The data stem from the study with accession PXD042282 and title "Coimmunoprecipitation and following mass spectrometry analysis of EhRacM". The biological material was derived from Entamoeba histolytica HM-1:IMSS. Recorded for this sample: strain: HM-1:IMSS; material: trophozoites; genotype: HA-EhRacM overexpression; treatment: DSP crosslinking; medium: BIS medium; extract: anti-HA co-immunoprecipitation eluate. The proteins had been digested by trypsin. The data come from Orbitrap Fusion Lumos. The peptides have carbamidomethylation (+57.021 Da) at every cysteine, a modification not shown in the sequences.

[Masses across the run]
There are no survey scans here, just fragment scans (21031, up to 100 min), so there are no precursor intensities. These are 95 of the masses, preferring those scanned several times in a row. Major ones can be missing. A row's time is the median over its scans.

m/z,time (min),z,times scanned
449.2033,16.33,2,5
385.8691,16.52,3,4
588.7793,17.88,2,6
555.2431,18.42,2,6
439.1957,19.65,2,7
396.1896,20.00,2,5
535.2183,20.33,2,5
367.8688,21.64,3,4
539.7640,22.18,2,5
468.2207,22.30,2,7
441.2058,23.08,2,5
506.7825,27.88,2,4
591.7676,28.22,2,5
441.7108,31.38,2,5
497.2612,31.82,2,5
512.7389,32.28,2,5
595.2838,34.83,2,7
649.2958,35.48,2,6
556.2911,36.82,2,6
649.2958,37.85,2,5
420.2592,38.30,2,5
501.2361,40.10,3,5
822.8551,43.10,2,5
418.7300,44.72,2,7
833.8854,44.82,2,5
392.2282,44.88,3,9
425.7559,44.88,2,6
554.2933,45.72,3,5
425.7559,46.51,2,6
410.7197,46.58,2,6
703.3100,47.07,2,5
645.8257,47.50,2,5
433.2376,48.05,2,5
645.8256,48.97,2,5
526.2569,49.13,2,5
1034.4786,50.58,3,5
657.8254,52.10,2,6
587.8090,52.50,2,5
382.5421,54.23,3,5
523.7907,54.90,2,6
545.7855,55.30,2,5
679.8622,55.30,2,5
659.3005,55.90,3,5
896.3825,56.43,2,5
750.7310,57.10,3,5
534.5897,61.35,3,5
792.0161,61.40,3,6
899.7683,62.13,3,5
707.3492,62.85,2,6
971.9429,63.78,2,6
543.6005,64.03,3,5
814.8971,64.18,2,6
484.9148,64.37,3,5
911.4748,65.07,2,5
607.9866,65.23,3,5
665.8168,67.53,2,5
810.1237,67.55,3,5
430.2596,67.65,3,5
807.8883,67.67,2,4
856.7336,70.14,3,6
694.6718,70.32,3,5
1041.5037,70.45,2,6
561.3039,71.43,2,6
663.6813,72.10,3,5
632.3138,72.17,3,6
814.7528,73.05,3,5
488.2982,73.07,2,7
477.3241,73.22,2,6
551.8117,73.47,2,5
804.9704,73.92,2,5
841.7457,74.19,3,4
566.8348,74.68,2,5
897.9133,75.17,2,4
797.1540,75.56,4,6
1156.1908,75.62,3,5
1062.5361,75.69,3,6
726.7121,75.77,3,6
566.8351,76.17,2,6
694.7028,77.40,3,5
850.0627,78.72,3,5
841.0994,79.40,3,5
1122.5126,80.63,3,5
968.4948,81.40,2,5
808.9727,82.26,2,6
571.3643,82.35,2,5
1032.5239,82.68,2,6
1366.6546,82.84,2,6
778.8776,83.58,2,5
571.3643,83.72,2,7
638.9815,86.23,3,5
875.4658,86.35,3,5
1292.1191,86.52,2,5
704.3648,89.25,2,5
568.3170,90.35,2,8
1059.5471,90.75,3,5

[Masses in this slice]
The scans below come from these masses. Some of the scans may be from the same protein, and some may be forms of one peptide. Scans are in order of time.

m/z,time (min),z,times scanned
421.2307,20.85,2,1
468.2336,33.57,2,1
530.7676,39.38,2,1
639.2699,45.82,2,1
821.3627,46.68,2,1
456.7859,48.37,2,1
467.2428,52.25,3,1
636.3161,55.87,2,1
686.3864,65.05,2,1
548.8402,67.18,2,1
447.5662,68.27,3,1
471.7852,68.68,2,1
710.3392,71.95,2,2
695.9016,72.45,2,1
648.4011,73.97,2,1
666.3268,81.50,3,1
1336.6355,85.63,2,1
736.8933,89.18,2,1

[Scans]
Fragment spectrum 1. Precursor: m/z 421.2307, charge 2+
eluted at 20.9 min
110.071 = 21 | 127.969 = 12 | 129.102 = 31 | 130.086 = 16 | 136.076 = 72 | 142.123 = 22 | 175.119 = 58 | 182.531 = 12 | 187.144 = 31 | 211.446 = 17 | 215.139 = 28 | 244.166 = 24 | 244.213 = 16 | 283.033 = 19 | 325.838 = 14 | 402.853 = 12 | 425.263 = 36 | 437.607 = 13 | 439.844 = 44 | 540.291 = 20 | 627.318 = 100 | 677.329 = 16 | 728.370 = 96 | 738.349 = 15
Assignments:
175.119  y1 +R
425.263  y3 +IH
540.291  y4 +D
627.318  y5 +S
728.370  y6 +T
215.139  b2 +LT
187.144  a2
110.071  imm H
Shortlist:
1. LTSDIHR	0.99

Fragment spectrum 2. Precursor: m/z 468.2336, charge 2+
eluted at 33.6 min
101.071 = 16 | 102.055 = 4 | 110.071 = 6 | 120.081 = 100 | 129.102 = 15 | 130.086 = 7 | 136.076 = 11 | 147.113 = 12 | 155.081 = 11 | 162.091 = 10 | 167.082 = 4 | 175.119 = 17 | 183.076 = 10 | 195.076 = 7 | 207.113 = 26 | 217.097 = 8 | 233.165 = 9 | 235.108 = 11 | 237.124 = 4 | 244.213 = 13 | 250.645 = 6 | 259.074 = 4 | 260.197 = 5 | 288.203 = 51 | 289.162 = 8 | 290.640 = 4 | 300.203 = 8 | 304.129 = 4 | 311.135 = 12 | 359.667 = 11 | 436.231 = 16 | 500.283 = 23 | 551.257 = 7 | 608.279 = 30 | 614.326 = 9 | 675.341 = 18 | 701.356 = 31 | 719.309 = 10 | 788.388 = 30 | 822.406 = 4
Assignments:
175.119  y1 +R
288.203  y2 +I
500.283  y4 +PD
250.645  y4++
614.326  y5 +N
701.356  y6 +S
788.388  y7 +S
235.108  b2 +FS
217.097  b2-H2O
304.129  b3-H2O
207.113  a2
120.081  imm F
Shortlist:
1. FSSNPDIR	0.99

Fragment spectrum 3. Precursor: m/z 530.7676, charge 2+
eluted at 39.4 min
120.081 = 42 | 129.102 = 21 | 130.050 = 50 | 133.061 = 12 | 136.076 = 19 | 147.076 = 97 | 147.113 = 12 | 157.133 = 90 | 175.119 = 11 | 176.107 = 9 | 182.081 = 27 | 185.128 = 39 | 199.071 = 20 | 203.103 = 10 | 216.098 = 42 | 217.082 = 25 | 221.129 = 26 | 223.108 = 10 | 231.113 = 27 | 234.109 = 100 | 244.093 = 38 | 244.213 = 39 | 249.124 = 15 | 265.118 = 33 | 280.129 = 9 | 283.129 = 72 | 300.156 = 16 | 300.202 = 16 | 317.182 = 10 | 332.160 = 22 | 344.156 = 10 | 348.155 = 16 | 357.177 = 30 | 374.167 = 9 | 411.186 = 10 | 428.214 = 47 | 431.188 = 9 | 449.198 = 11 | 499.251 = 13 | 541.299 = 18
Assignments:
147.076  y1 +Q
234.109  y2 +S
449.198  y4 +SQ
185.128  b2 +AI
300.156  b3 +D
428.214  b4 +Q
541.299  b5 +L
130.050  y1-NH3
216.098  y2-H2O
217.082  y2-NH3
344.156  y3-H2O
431.188  y4-H2O
411.186  b4-NH3
157.133  a2
244.093  internal DQ
357.177  internal IDQ
374.167  internal ASQS
Shortlist:
1. AIDQLASQSQ	0.99

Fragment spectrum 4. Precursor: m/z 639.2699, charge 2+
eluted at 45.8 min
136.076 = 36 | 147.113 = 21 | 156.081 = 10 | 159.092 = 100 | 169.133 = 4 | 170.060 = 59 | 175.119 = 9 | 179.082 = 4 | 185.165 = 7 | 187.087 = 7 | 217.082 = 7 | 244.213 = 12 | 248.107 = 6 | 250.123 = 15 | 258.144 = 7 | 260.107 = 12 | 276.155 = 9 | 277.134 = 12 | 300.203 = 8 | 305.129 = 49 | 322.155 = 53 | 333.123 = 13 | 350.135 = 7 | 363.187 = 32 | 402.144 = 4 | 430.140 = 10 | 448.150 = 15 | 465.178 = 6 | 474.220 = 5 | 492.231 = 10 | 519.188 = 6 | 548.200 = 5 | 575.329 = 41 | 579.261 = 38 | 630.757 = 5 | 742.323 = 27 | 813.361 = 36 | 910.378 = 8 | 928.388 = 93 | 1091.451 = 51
Assignments:
147.113  y1 +K
276.155  y2 +E
363.187  y3 +S
492.231  y4 +E
579.261  y5 +S
742.323  y6 +Y
813.361  y7 +A
928.388  y8 +D
1091.451  y9 +Y
465.178  b3 +WYD
258.144  y2-H2O
474.220  y4-H2O
910.378  y8-H2O
322.155  a2
630.757  precursor-NH3++
217.082  internal SE
350.135  internal YDA
136.076  imm Y
159.092  imm W
Shortlist:
1. WYDAYSESEK	0.99

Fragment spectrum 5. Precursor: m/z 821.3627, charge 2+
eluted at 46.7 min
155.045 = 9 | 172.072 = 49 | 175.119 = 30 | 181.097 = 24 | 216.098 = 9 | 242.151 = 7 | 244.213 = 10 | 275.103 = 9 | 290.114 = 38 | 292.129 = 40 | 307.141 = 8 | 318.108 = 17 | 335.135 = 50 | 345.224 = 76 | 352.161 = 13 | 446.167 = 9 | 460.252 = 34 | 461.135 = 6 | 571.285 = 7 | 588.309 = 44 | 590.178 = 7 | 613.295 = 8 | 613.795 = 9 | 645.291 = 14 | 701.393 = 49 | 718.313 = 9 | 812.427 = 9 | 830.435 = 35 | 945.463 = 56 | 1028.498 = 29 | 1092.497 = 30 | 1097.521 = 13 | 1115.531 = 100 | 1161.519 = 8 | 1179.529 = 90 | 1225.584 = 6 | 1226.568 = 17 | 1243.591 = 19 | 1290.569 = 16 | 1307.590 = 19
Assignments:
175.119  y1 +R
345.224  y3 +GL
460.252  y4 +D
588.309  y5 +Q
701.393  y6 +L
830.435  y7 +E
945.463  y8 +D
1092.497  y9 +M[+15.9949]
1179.529  y10 +S
1307.590  y11 +Q
172.072  b2 +GN
335.135  b3 +Y
571.285  y5-NH3
812.427  y7-H2O
1028.498  y9-CH4SO
1115.531  y10-CH4SO
1161.519  y10-H2O
1243.591  y11-CH4SO
1290.569  y11-NH3
645.291  y11-H2O++
155.045  b2-NH3
318.108  b3-NH3
446.167  b4-NH3
307.141  a3
216.098  internal QS
242.151  internal LQ
292.129  internal YQ
Shortlist:
1. GNYQSM[+15.9949]DELQDGLR	0.99

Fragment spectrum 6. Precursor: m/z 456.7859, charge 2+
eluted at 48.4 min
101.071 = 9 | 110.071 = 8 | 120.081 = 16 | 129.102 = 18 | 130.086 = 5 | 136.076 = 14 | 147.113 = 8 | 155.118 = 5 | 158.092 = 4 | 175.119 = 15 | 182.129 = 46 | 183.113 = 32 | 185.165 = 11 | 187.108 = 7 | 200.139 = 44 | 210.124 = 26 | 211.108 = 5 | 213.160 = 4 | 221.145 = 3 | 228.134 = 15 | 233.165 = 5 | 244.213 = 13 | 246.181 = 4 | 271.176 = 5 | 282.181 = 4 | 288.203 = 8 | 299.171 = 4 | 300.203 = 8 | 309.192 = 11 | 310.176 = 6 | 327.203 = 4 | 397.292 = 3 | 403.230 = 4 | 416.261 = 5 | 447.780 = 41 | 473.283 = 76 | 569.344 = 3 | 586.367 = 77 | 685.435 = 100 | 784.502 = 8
Assignments:
175.119  y1 +R
288.203  y2 +L
416.261  y3 +Q
473.283  y4 +G
586.367  y5 +L
685.435  y6 +V
784.502  y7 +V
228.134  b2 +QV
327.203  b3 +V
158.092  y1-NH3
271.176  y2-NH3
569.344  y5-NH3
210.124  b2-H2O
211.108  b2-NH3
309.192  b3-H2O
310.176  b3-NH3
101.071  a1
200.139  a2
447.780  precursor-H2O++
185.165  internal VL-CO
213.160  internal VL
299.171  internal LGQ
Shortlist:
1. QVVLGQLR	0.99

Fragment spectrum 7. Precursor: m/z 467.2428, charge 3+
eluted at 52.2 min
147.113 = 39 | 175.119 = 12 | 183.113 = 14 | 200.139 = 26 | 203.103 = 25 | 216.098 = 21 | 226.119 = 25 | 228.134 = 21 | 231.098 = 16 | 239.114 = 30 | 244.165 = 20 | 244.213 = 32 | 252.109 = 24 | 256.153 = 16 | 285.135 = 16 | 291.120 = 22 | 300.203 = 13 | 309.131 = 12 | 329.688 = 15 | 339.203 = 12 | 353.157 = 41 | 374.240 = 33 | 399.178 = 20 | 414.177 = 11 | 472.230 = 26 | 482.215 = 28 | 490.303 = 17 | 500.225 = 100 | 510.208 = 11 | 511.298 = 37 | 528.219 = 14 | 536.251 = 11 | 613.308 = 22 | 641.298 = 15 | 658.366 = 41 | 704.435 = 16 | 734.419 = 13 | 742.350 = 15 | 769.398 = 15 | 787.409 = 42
Assignments:
147.113  y1 +K
374.240  y3 +NL
511.298  y4 +H
256.153  y4++
658.366  y5 +F
329.688  y5++
787.409  y6 +E
239.114  b2 +HT
353.157  b3 +N
500.225  b4 +F
613.308  b5 +L
742.350  b6 +E
769.398  y6-H2O
482.215  b4-H2O
472.230  a4
200.139  internal NL-CO
216.098  internal TN
228.134  internal NL
252.109  internal HN
285.135  internal FH
399.178  internal FHN
414.177  internal EFH
528.219  internal EFHN
Shortlist:
1. HTNFLEFHNLK	0.99

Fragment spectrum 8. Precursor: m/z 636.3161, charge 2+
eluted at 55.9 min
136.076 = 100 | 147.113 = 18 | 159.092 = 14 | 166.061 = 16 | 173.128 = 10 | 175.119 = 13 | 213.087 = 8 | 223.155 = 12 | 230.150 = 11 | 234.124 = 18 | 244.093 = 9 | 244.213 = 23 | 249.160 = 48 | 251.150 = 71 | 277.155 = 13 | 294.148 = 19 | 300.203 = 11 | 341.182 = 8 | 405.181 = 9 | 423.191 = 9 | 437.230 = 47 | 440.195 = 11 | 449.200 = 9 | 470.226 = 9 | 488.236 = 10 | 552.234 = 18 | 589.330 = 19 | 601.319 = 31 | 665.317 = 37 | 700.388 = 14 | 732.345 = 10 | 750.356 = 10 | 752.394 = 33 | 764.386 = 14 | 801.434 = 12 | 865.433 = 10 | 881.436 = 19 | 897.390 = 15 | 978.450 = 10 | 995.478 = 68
Assignments:
175.119  y1 +R
589.330  y5
752.394  y6 +Y
881.436  y7 +E
995.478  y8 +N
277.155  b2 +YL
978.450  y8-NH3
249.160  a2
136.076  imm Y
Shortlist:
1. YLNEYTEALR	0.99

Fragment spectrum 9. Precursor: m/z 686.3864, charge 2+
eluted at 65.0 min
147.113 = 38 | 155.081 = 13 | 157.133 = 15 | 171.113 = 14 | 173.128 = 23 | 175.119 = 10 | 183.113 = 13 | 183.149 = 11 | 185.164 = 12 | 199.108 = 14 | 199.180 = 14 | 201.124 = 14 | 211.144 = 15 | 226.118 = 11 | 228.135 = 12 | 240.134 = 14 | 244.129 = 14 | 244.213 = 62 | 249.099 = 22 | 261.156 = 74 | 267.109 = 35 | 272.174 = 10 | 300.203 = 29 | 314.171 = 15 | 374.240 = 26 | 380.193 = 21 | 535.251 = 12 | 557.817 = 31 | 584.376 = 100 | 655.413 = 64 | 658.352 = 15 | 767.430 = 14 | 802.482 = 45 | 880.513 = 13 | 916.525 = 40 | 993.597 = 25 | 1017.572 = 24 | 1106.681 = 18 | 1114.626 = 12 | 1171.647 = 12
Assignments:
147.113  y1 +K
261.156  y2 +N
374.240  y3 +I
584.376  y5 +PL
655.413  y6 +A
802.482  y7 +F
916.525  y8 +N
1017.572  y9 +T
1114.626  y10 +P
557.817  y10++
1171.647  y11 +G
201.124  b2 +LS
244.129  y2-NH3
183.113  b2-H2O
240.134  b3-H2O
173.128  a2
155.081  internal GP
171.113  internal PT-CO
183.149  internal PL-CO
199.108  internal PT
211.144  internal PL
228.135  internal IN
Shortlist:
1. LSGPTNFAPLINK	0.99

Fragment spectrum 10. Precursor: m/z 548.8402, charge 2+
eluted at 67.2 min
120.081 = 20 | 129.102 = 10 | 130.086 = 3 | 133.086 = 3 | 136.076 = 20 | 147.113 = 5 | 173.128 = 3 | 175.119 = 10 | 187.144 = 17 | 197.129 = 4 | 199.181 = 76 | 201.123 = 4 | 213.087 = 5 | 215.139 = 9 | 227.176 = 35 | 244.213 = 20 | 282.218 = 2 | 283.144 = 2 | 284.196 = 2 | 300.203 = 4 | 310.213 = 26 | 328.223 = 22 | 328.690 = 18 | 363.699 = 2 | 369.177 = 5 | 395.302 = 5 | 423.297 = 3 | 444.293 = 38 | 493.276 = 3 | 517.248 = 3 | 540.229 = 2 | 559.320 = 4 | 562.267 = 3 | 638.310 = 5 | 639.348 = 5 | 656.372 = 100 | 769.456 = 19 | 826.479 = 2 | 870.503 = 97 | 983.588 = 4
Assignments:
175.119  y1 +R
444.293  y4 +GVI
559.320  y5 +D
656.372  y6 +P
328.690  y6++
769.456  y7 +L
870.503  y8 +T
983.588  y9 +I
227.176  b2 +LI
328.223  b3 +T
639.348  y6-NH3
310.213  b3-H2O
423.297  b4-H2O
199.181  a2
187.144  internal IT-CO
197.129  internal IT-H2O
213.087  internal PD
215.139  internal IT
369.177  internal PDGV
Shortlist:
1. LITLPDGVIR	0.99

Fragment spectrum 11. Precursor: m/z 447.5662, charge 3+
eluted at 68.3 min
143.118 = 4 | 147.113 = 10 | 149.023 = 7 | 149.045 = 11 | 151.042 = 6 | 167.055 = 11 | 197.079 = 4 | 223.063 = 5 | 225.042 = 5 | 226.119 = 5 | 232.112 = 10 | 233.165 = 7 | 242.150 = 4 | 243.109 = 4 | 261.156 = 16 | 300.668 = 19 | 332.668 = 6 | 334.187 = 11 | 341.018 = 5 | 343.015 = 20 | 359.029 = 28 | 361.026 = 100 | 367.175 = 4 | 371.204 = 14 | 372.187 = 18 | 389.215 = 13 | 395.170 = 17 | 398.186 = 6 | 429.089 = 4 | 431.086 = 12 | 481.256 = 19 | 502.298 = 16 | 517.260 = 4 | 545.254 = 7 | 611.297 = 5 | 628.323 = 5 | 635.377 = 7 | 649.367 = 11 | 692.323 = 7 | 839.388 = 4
Assignments:
147.113  y1 +K
261.156  y2 +N
389.215  y3 +Q
502.298  y4 +I
649.367  y5 +F
398.186  b3 +M[+15.9949]IH
545.254  b4 +F
692.323  b5 +F
839.388  b6 +F
371.204  y3-H2O
372.187  y3-NH3
334.187  b3-CH4SO
481.256  b4-CH4SO
628.323  b5-CH4SO
517.260  a4
Shortlist:
1. M[+15.9949]IHFFFIQNK	0.99

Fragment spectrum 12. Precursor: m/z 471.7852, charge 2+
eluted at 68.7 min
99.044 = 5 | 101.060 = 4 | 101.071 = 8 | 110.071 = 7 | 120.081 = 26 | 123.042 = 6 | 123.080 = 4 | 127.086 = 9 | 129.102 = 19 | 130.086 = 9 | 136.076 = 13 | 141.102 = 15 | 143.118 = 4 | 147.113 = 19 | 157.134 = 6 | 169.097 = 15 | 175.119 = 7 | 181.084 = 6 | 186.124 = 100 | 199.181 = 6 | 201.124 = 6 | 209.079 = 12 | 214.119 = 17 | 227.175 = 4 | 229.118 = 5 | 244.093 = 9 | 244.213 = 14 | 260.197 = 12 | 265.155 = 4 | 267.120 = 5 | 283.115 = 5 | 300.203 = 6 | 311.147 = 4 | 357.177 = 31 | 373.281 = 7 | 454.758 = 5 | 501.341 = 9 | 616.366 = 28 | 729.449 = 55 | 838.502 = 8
Assignments:
147.113  y1 +K
260.197  y2 +L
373.281  y3 +L
501.341  y4 +Q
616.366  y5 +D
729.449  y6 +I
214.119  b2 +NV
129.102  y1-H2O
130.086  y1-NH3
186.124  a2
199.181  internal LL-CO
201.124  internal ID-CO
227.175  internal LL
229.118  internal ID
244.093  internal DQ
357.177  internal IDQ
101.071  imm Q
Shortlist:
1. NVIDQLLK	0.99

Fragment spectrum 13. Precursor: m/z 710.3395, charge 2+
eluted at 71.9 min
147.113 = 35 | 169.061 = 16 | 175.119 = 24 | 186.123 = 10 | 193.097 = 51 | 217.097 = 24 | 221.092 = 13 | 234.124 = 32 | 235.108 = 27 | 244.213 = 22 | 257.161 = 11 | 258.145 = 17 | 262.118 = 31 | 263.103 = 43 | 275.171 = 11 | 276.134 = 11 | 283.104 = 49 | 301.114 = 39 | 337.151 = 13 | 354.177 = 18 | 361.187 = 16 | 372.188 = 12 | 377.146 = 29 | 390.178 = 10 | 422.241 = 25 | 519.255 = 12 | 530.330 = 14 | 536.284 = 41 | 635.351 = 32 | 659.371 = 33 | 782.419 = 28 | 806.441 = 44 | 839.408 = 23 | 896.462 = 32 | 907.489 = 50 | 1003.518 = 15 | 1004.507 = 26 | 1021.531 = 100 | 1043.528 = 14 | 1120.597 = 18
Assignments:
147.113  y1 +K
275.171  y2 +Q
422.241  y3 +F
536.284  y4 +N
635.351  y5 +V
782.419  y6 +F
896.462  y7 +N
1043.528  y8 +F
263.103  b2 +FD
377.146  b3 +N
257.161  y2-H2O
258.145  y2-NH3
519.255  y4-NH3
235.108  a2
361.187  internal NFV
390.178  internal NFQ
Shortlist:
1. FDNFNFVNFQK	0.99

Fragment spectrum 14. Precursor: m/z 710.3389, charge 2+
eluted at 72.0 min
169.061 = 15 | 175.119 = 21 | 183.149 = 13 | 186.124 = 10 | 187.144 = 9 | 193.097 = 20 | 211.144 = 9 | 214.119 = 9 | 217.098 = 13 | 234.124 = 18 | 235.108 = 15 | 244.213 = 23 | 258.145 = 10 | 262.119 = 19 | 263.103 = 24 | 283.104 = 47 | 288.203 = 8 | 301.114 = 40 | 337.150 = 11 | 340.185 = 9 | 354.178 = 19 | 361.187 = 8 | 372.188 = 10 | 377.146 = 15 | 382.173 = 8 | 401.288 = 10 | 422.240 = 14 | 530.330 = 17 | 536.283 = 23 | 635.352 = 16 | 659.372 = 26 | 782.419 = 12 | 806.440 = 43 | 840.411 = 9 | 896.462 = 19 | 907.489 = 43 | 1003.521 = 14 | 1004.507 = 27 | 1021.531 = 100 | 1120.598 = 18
The same precursor as scan 13 and at about the same time. Shared peaks include that scan's b2, b3, y3, y4, y5, y6 and y7.
Assignments:
422.240  y3 +FQK
536.283  y4 +N
635.352  y5 +V
782.419  y6 +F
896.462  y7 +N
263.103  b2 +FD
377.146  b3 +N
258.145  y2-NH3
235.108  a2
Shortlist:
1. FDNFNFVNFQK	0.99

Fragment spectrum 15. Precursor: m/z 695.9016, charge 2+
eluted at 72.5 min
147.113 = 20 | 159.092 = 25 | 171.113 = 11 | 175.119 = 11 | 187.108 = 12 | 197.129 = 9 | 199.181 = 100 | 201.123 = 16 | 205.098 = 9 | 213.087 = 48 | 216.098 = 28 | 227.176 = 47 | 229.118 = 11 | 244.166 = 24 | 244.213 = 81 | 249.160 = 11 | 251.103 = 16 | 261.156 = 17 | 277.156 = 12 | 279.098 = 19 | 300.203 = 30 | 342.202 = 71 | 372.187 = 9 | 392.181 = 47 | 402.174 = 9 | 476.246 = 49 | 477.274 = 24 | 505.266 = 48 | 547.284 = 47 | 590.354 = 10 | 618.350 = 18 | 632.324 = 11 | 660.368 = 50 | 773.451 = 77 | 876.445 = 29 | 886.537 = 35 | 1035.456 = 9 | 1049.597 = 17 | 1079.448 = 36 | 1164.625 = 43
Assignments:
147.113  y1 +K
261.156  y2 +N
476.246  y4 +SQ
547.284  y5 +A
660.368  y6 +L
773.451  y7 +I
886.537  y8 +I
1049.597  y9 +Y
1164.625  y10 +D
227.176  b2 +LL
342.202  b3 +D
505.266  b4 +Y
618.350  b5 +I
372.187  y3-NH3
199.181  a2
477.274  a4
590.354  a5
201.123  internal LD-CO
216.098  internal SQ
229.118  internal LD
249.160  internal YI-CO
251.103  internal DY-CO
277.156  internal YI
279.098  internal DY
392.181  internal LDY
Shortlist:
1. LLDYIILASQNK	0.99

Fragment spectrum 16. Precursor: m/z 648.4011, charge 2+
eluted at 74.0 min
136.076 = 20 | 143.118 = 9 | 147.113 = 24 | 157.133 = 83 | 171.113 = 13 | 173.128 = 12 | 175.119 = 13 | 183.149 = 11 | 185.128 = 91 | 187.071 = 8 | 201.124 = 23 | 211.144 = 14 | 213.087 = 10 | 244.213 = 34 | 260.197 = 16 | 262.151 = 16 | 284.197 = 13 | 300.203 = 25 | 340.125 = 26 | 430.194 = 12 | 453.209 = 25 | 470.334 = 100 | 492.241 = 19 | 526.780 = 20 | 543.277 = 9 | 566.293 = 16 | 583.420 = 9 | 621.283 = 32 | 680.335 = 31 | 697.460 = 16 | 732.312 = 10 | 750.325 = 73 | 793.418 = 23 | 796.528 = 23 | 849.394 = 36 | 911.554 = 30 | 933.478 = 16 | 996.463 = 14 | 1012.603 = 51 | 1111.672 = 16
Assignments:
147.113  y1 +K
260.197  y2 +I
470.334  y4 +PL
583.420  y5 +I
697.460  y6 +N
796.528  y7 +V
911.554  y8 +D
1012.603  y9 +T
1111.672  y10 +V
185.128  b2 +AL
284.197  b3 +V
157.133  a2
173.128  internal VT-CO
183.149  internal IP-CO
201.124  internal VT
211.144  internal IP
430.194  internal TDVN
Shortlist:
1. ALVTDVNIPLIK	0.99

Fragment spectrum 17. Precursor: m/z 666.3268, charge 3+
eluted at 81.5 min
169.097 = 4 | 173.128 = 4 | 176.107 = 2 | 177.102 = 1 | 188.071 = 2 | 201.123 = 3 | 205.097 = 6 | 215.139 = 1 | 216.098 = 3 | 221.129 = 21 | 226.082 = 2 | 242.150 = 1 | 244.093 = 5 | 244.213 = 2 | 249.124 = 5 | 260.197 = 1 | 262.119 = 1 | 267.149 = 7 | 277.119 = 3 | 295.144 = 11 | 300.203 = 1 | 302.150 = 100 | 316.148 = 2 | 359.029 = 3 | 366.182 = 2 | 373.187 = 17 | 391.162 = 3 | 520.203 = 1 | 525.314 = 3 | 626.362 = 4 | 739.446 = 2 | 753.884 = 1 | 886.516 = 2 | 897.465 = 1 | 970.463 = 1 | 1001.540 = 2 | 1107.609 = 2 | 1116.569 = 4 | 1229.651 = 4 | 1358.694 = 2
Assignments:
260.197  y2 +LK
525.314  y4 +HQ
626.362  y5 +T
739.446  y6 +L
886.516  y7 +F
1001.540  y8 +D
1116.569  y9 +D
1229.651  y10 +L
1358.694  y11 +E
249.124  b2 +TF
221.129  a2
391.162  internal FNE
520.203  internal NEFE
Shortlist:
1. TFNEFELDDFLTHQLK	0.99

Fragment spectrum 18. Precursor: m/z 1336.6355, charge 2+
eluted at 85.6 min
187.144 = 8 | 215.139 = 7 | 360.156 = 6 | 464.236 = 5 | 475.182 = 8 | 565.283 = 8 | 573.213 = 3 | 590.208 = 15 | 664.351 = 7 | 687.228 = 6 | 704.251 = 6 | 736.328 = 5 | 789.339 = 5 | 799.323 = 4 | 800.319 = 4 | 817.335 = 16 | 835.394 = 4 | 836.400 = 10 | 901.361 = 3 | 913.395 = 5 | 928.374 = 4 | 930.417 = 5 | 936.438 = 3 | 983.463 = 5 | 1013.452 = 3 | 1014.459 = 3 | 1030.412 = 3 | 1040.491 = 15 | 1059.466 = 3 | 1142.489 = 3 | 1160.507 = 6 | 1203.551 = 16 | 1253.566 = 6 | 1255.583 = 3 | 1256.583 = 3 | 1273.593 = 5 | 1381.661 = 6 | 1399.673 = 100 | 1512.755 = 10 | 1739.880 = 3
Assignments:
464.236  y4
565.283  y5 +T
664.351  y6 +V
836.400  y8 +GD
983.463  y9 +F
1040.491  y10 +G
1203.551  y11 +Y
1399.673  y13 +PV
1512.755  y14 +I
1739.880  y16 +NL
215.139  b2 +TL
1160.507  b10
1273.593  b11 +I
1381.661  y13-H2O
1142.489  b10-H2O
1255.583  b11-H2O
187.144  a2
360.156  internal PFD
475.182  internal PFDD
590.208  internal PFDDD
704.251  internal PFDDDN
1256.583  b11-H2O 13C
Shortlist:
1. TLEPFDDDNLIPVYGFGDVTTTDK	0.90

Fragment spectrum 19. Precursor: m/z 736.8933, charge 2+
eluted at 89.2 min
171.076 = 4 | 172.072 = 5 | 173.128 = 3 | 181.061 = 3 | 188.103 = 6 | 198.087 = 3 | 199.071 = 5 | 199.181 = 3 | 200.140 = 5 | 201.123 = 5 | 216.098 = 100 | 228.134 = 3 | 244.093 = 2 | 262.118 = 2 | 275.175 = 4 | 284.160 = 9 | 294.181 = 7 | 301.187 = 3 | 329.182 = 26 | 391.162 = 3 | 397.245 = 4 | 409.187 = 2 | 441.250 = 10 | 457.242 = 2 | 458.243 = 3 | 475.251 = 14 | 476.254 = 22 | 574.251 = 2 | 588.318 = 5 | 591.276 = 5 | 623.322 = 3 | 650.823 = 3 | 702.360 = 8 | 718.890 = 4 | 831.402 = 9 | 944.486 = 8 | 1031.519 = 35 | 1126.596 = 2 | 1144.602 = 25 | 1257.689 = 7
Assignments:
294.181  y2 +FK
441.250  y3 +F
588.318  y4 +F
702.360  y5 +N
831.402  y6 +E
944.486  y7 +L
1031.519  y8 +S
1144.602  y9 +L
1257.689  y10 +I
216.098  b2 +TN
329.182  b3 +I
1126.596  y9-H2O
198.087  b2-H2O
199.071  b2-NH3
188.103  a2
301.187  a3
173.128  internal LS-CO
200.140  internal NI-CO
201.123  internal LS
228.134  internal NI
244.093  internal EN
262.118  internal NF
391.162  internal ENF
409.187  internal NFF
Shortlist:
1. TNILSLENFFFK	0.99

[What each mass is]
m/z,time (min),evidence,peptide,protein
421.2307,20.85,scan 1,LTSDIHR,AP complex subunit sigma (A0A8U0WPX6)
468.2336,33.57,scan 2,FSSNPDIR,"Copine, putative (C4M916)"
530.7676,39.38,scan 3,AIDQLASQSQ,AP complex subunit sigma (A0A8U0WPX6)
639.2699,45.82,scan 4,WYDAYSESEK,AP complex subunit sigma (A0A8U0WPX6)
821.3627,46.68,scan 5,GNYQSM[+15.9949]DELQDGLR,"Copine, putative (C4M916)"
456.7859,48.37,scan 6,QVVLGQLR,AP complex subunit sigma (A0A8U0WPX6)
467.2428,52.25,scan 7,HTNFLEFHNLK,AP complex subunit sigma (A0A8U0WPX6)
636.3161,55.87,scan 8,YLNEYTEALR,Protein farnesyltransferase subunit beta (A0A8U0WPW2)
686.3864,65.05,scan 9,LSGPTNFAPLINK,"Copine, putative (C4M916)"
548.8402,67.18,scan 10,LITLPDGVIR,Protein farnesyltransferase subunit beta (A0A8U0WPW2)
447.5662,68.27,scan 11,M[+15.9949]IHFFFIQNK,AP complex subunit sigma (A0A8U0WPX6)
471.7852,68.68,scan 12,NVIDQLLK,RNA helicase (C4M4E5)
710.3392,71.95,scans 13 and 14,FDNFNFVNFQK,"Copine, putative (C4M916)"
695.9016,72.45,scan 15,LLDYIILASQNK,Protein farnesyltransferase subunit beta (A0A8U0WPW2)
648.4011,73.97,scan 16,ALVTDVNIPLIK,Beige/BEACH domain containing protein (C4LY79)
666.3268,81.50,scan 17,TFNEFELDDFLTHQLK,RNA helicase (C4M4E5)
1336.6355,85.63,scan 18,TLEPFDDDNLIPVYGFGDVTTTDK,"Copine, putative (C4M916)"
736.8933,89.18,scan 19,TNILSLENFFFK,Beige/BEACH domain containing protein (C4LY79)

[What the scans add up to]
- Scans 1, 3, 4, 6, 7 and 11: 6 peptides of AP complex subunit sigma (EHI_009940, A0A8U0WPX6). These scans cover residues 1-10, 19-28, 31-37, 46-56 and 129-146 of its 146 residues.
- Scans 2, 5, 9, 13, 14 and 18: 5 peptides of Copine, putative (EHI_192760, C4M916). These scans cover residues 15-22, 28-41, 94-117, 148-160 and 227-237 of its 273 residues.
- Scans 8, 10 and 15: 3 peptides of Protein farnesyltransferase subunit beta (EHI_006190, A0A8U0WPW2). These scans cover residues 92-111 and 301-312 of its 375 residues.
- Scans 12 and 17: 2 peptides of RNA helicase (EHI_078560, C4M4E5). These scans cover residues 14-29 and 102-109 of its 551 residues.
- Scans 16 and 19: 2 peptides of Beige/BEACH domain containing protein (EHI_051850, C4LY79). These scans cover residues 2710-2721 and 3404-3415 of its 3652 residues.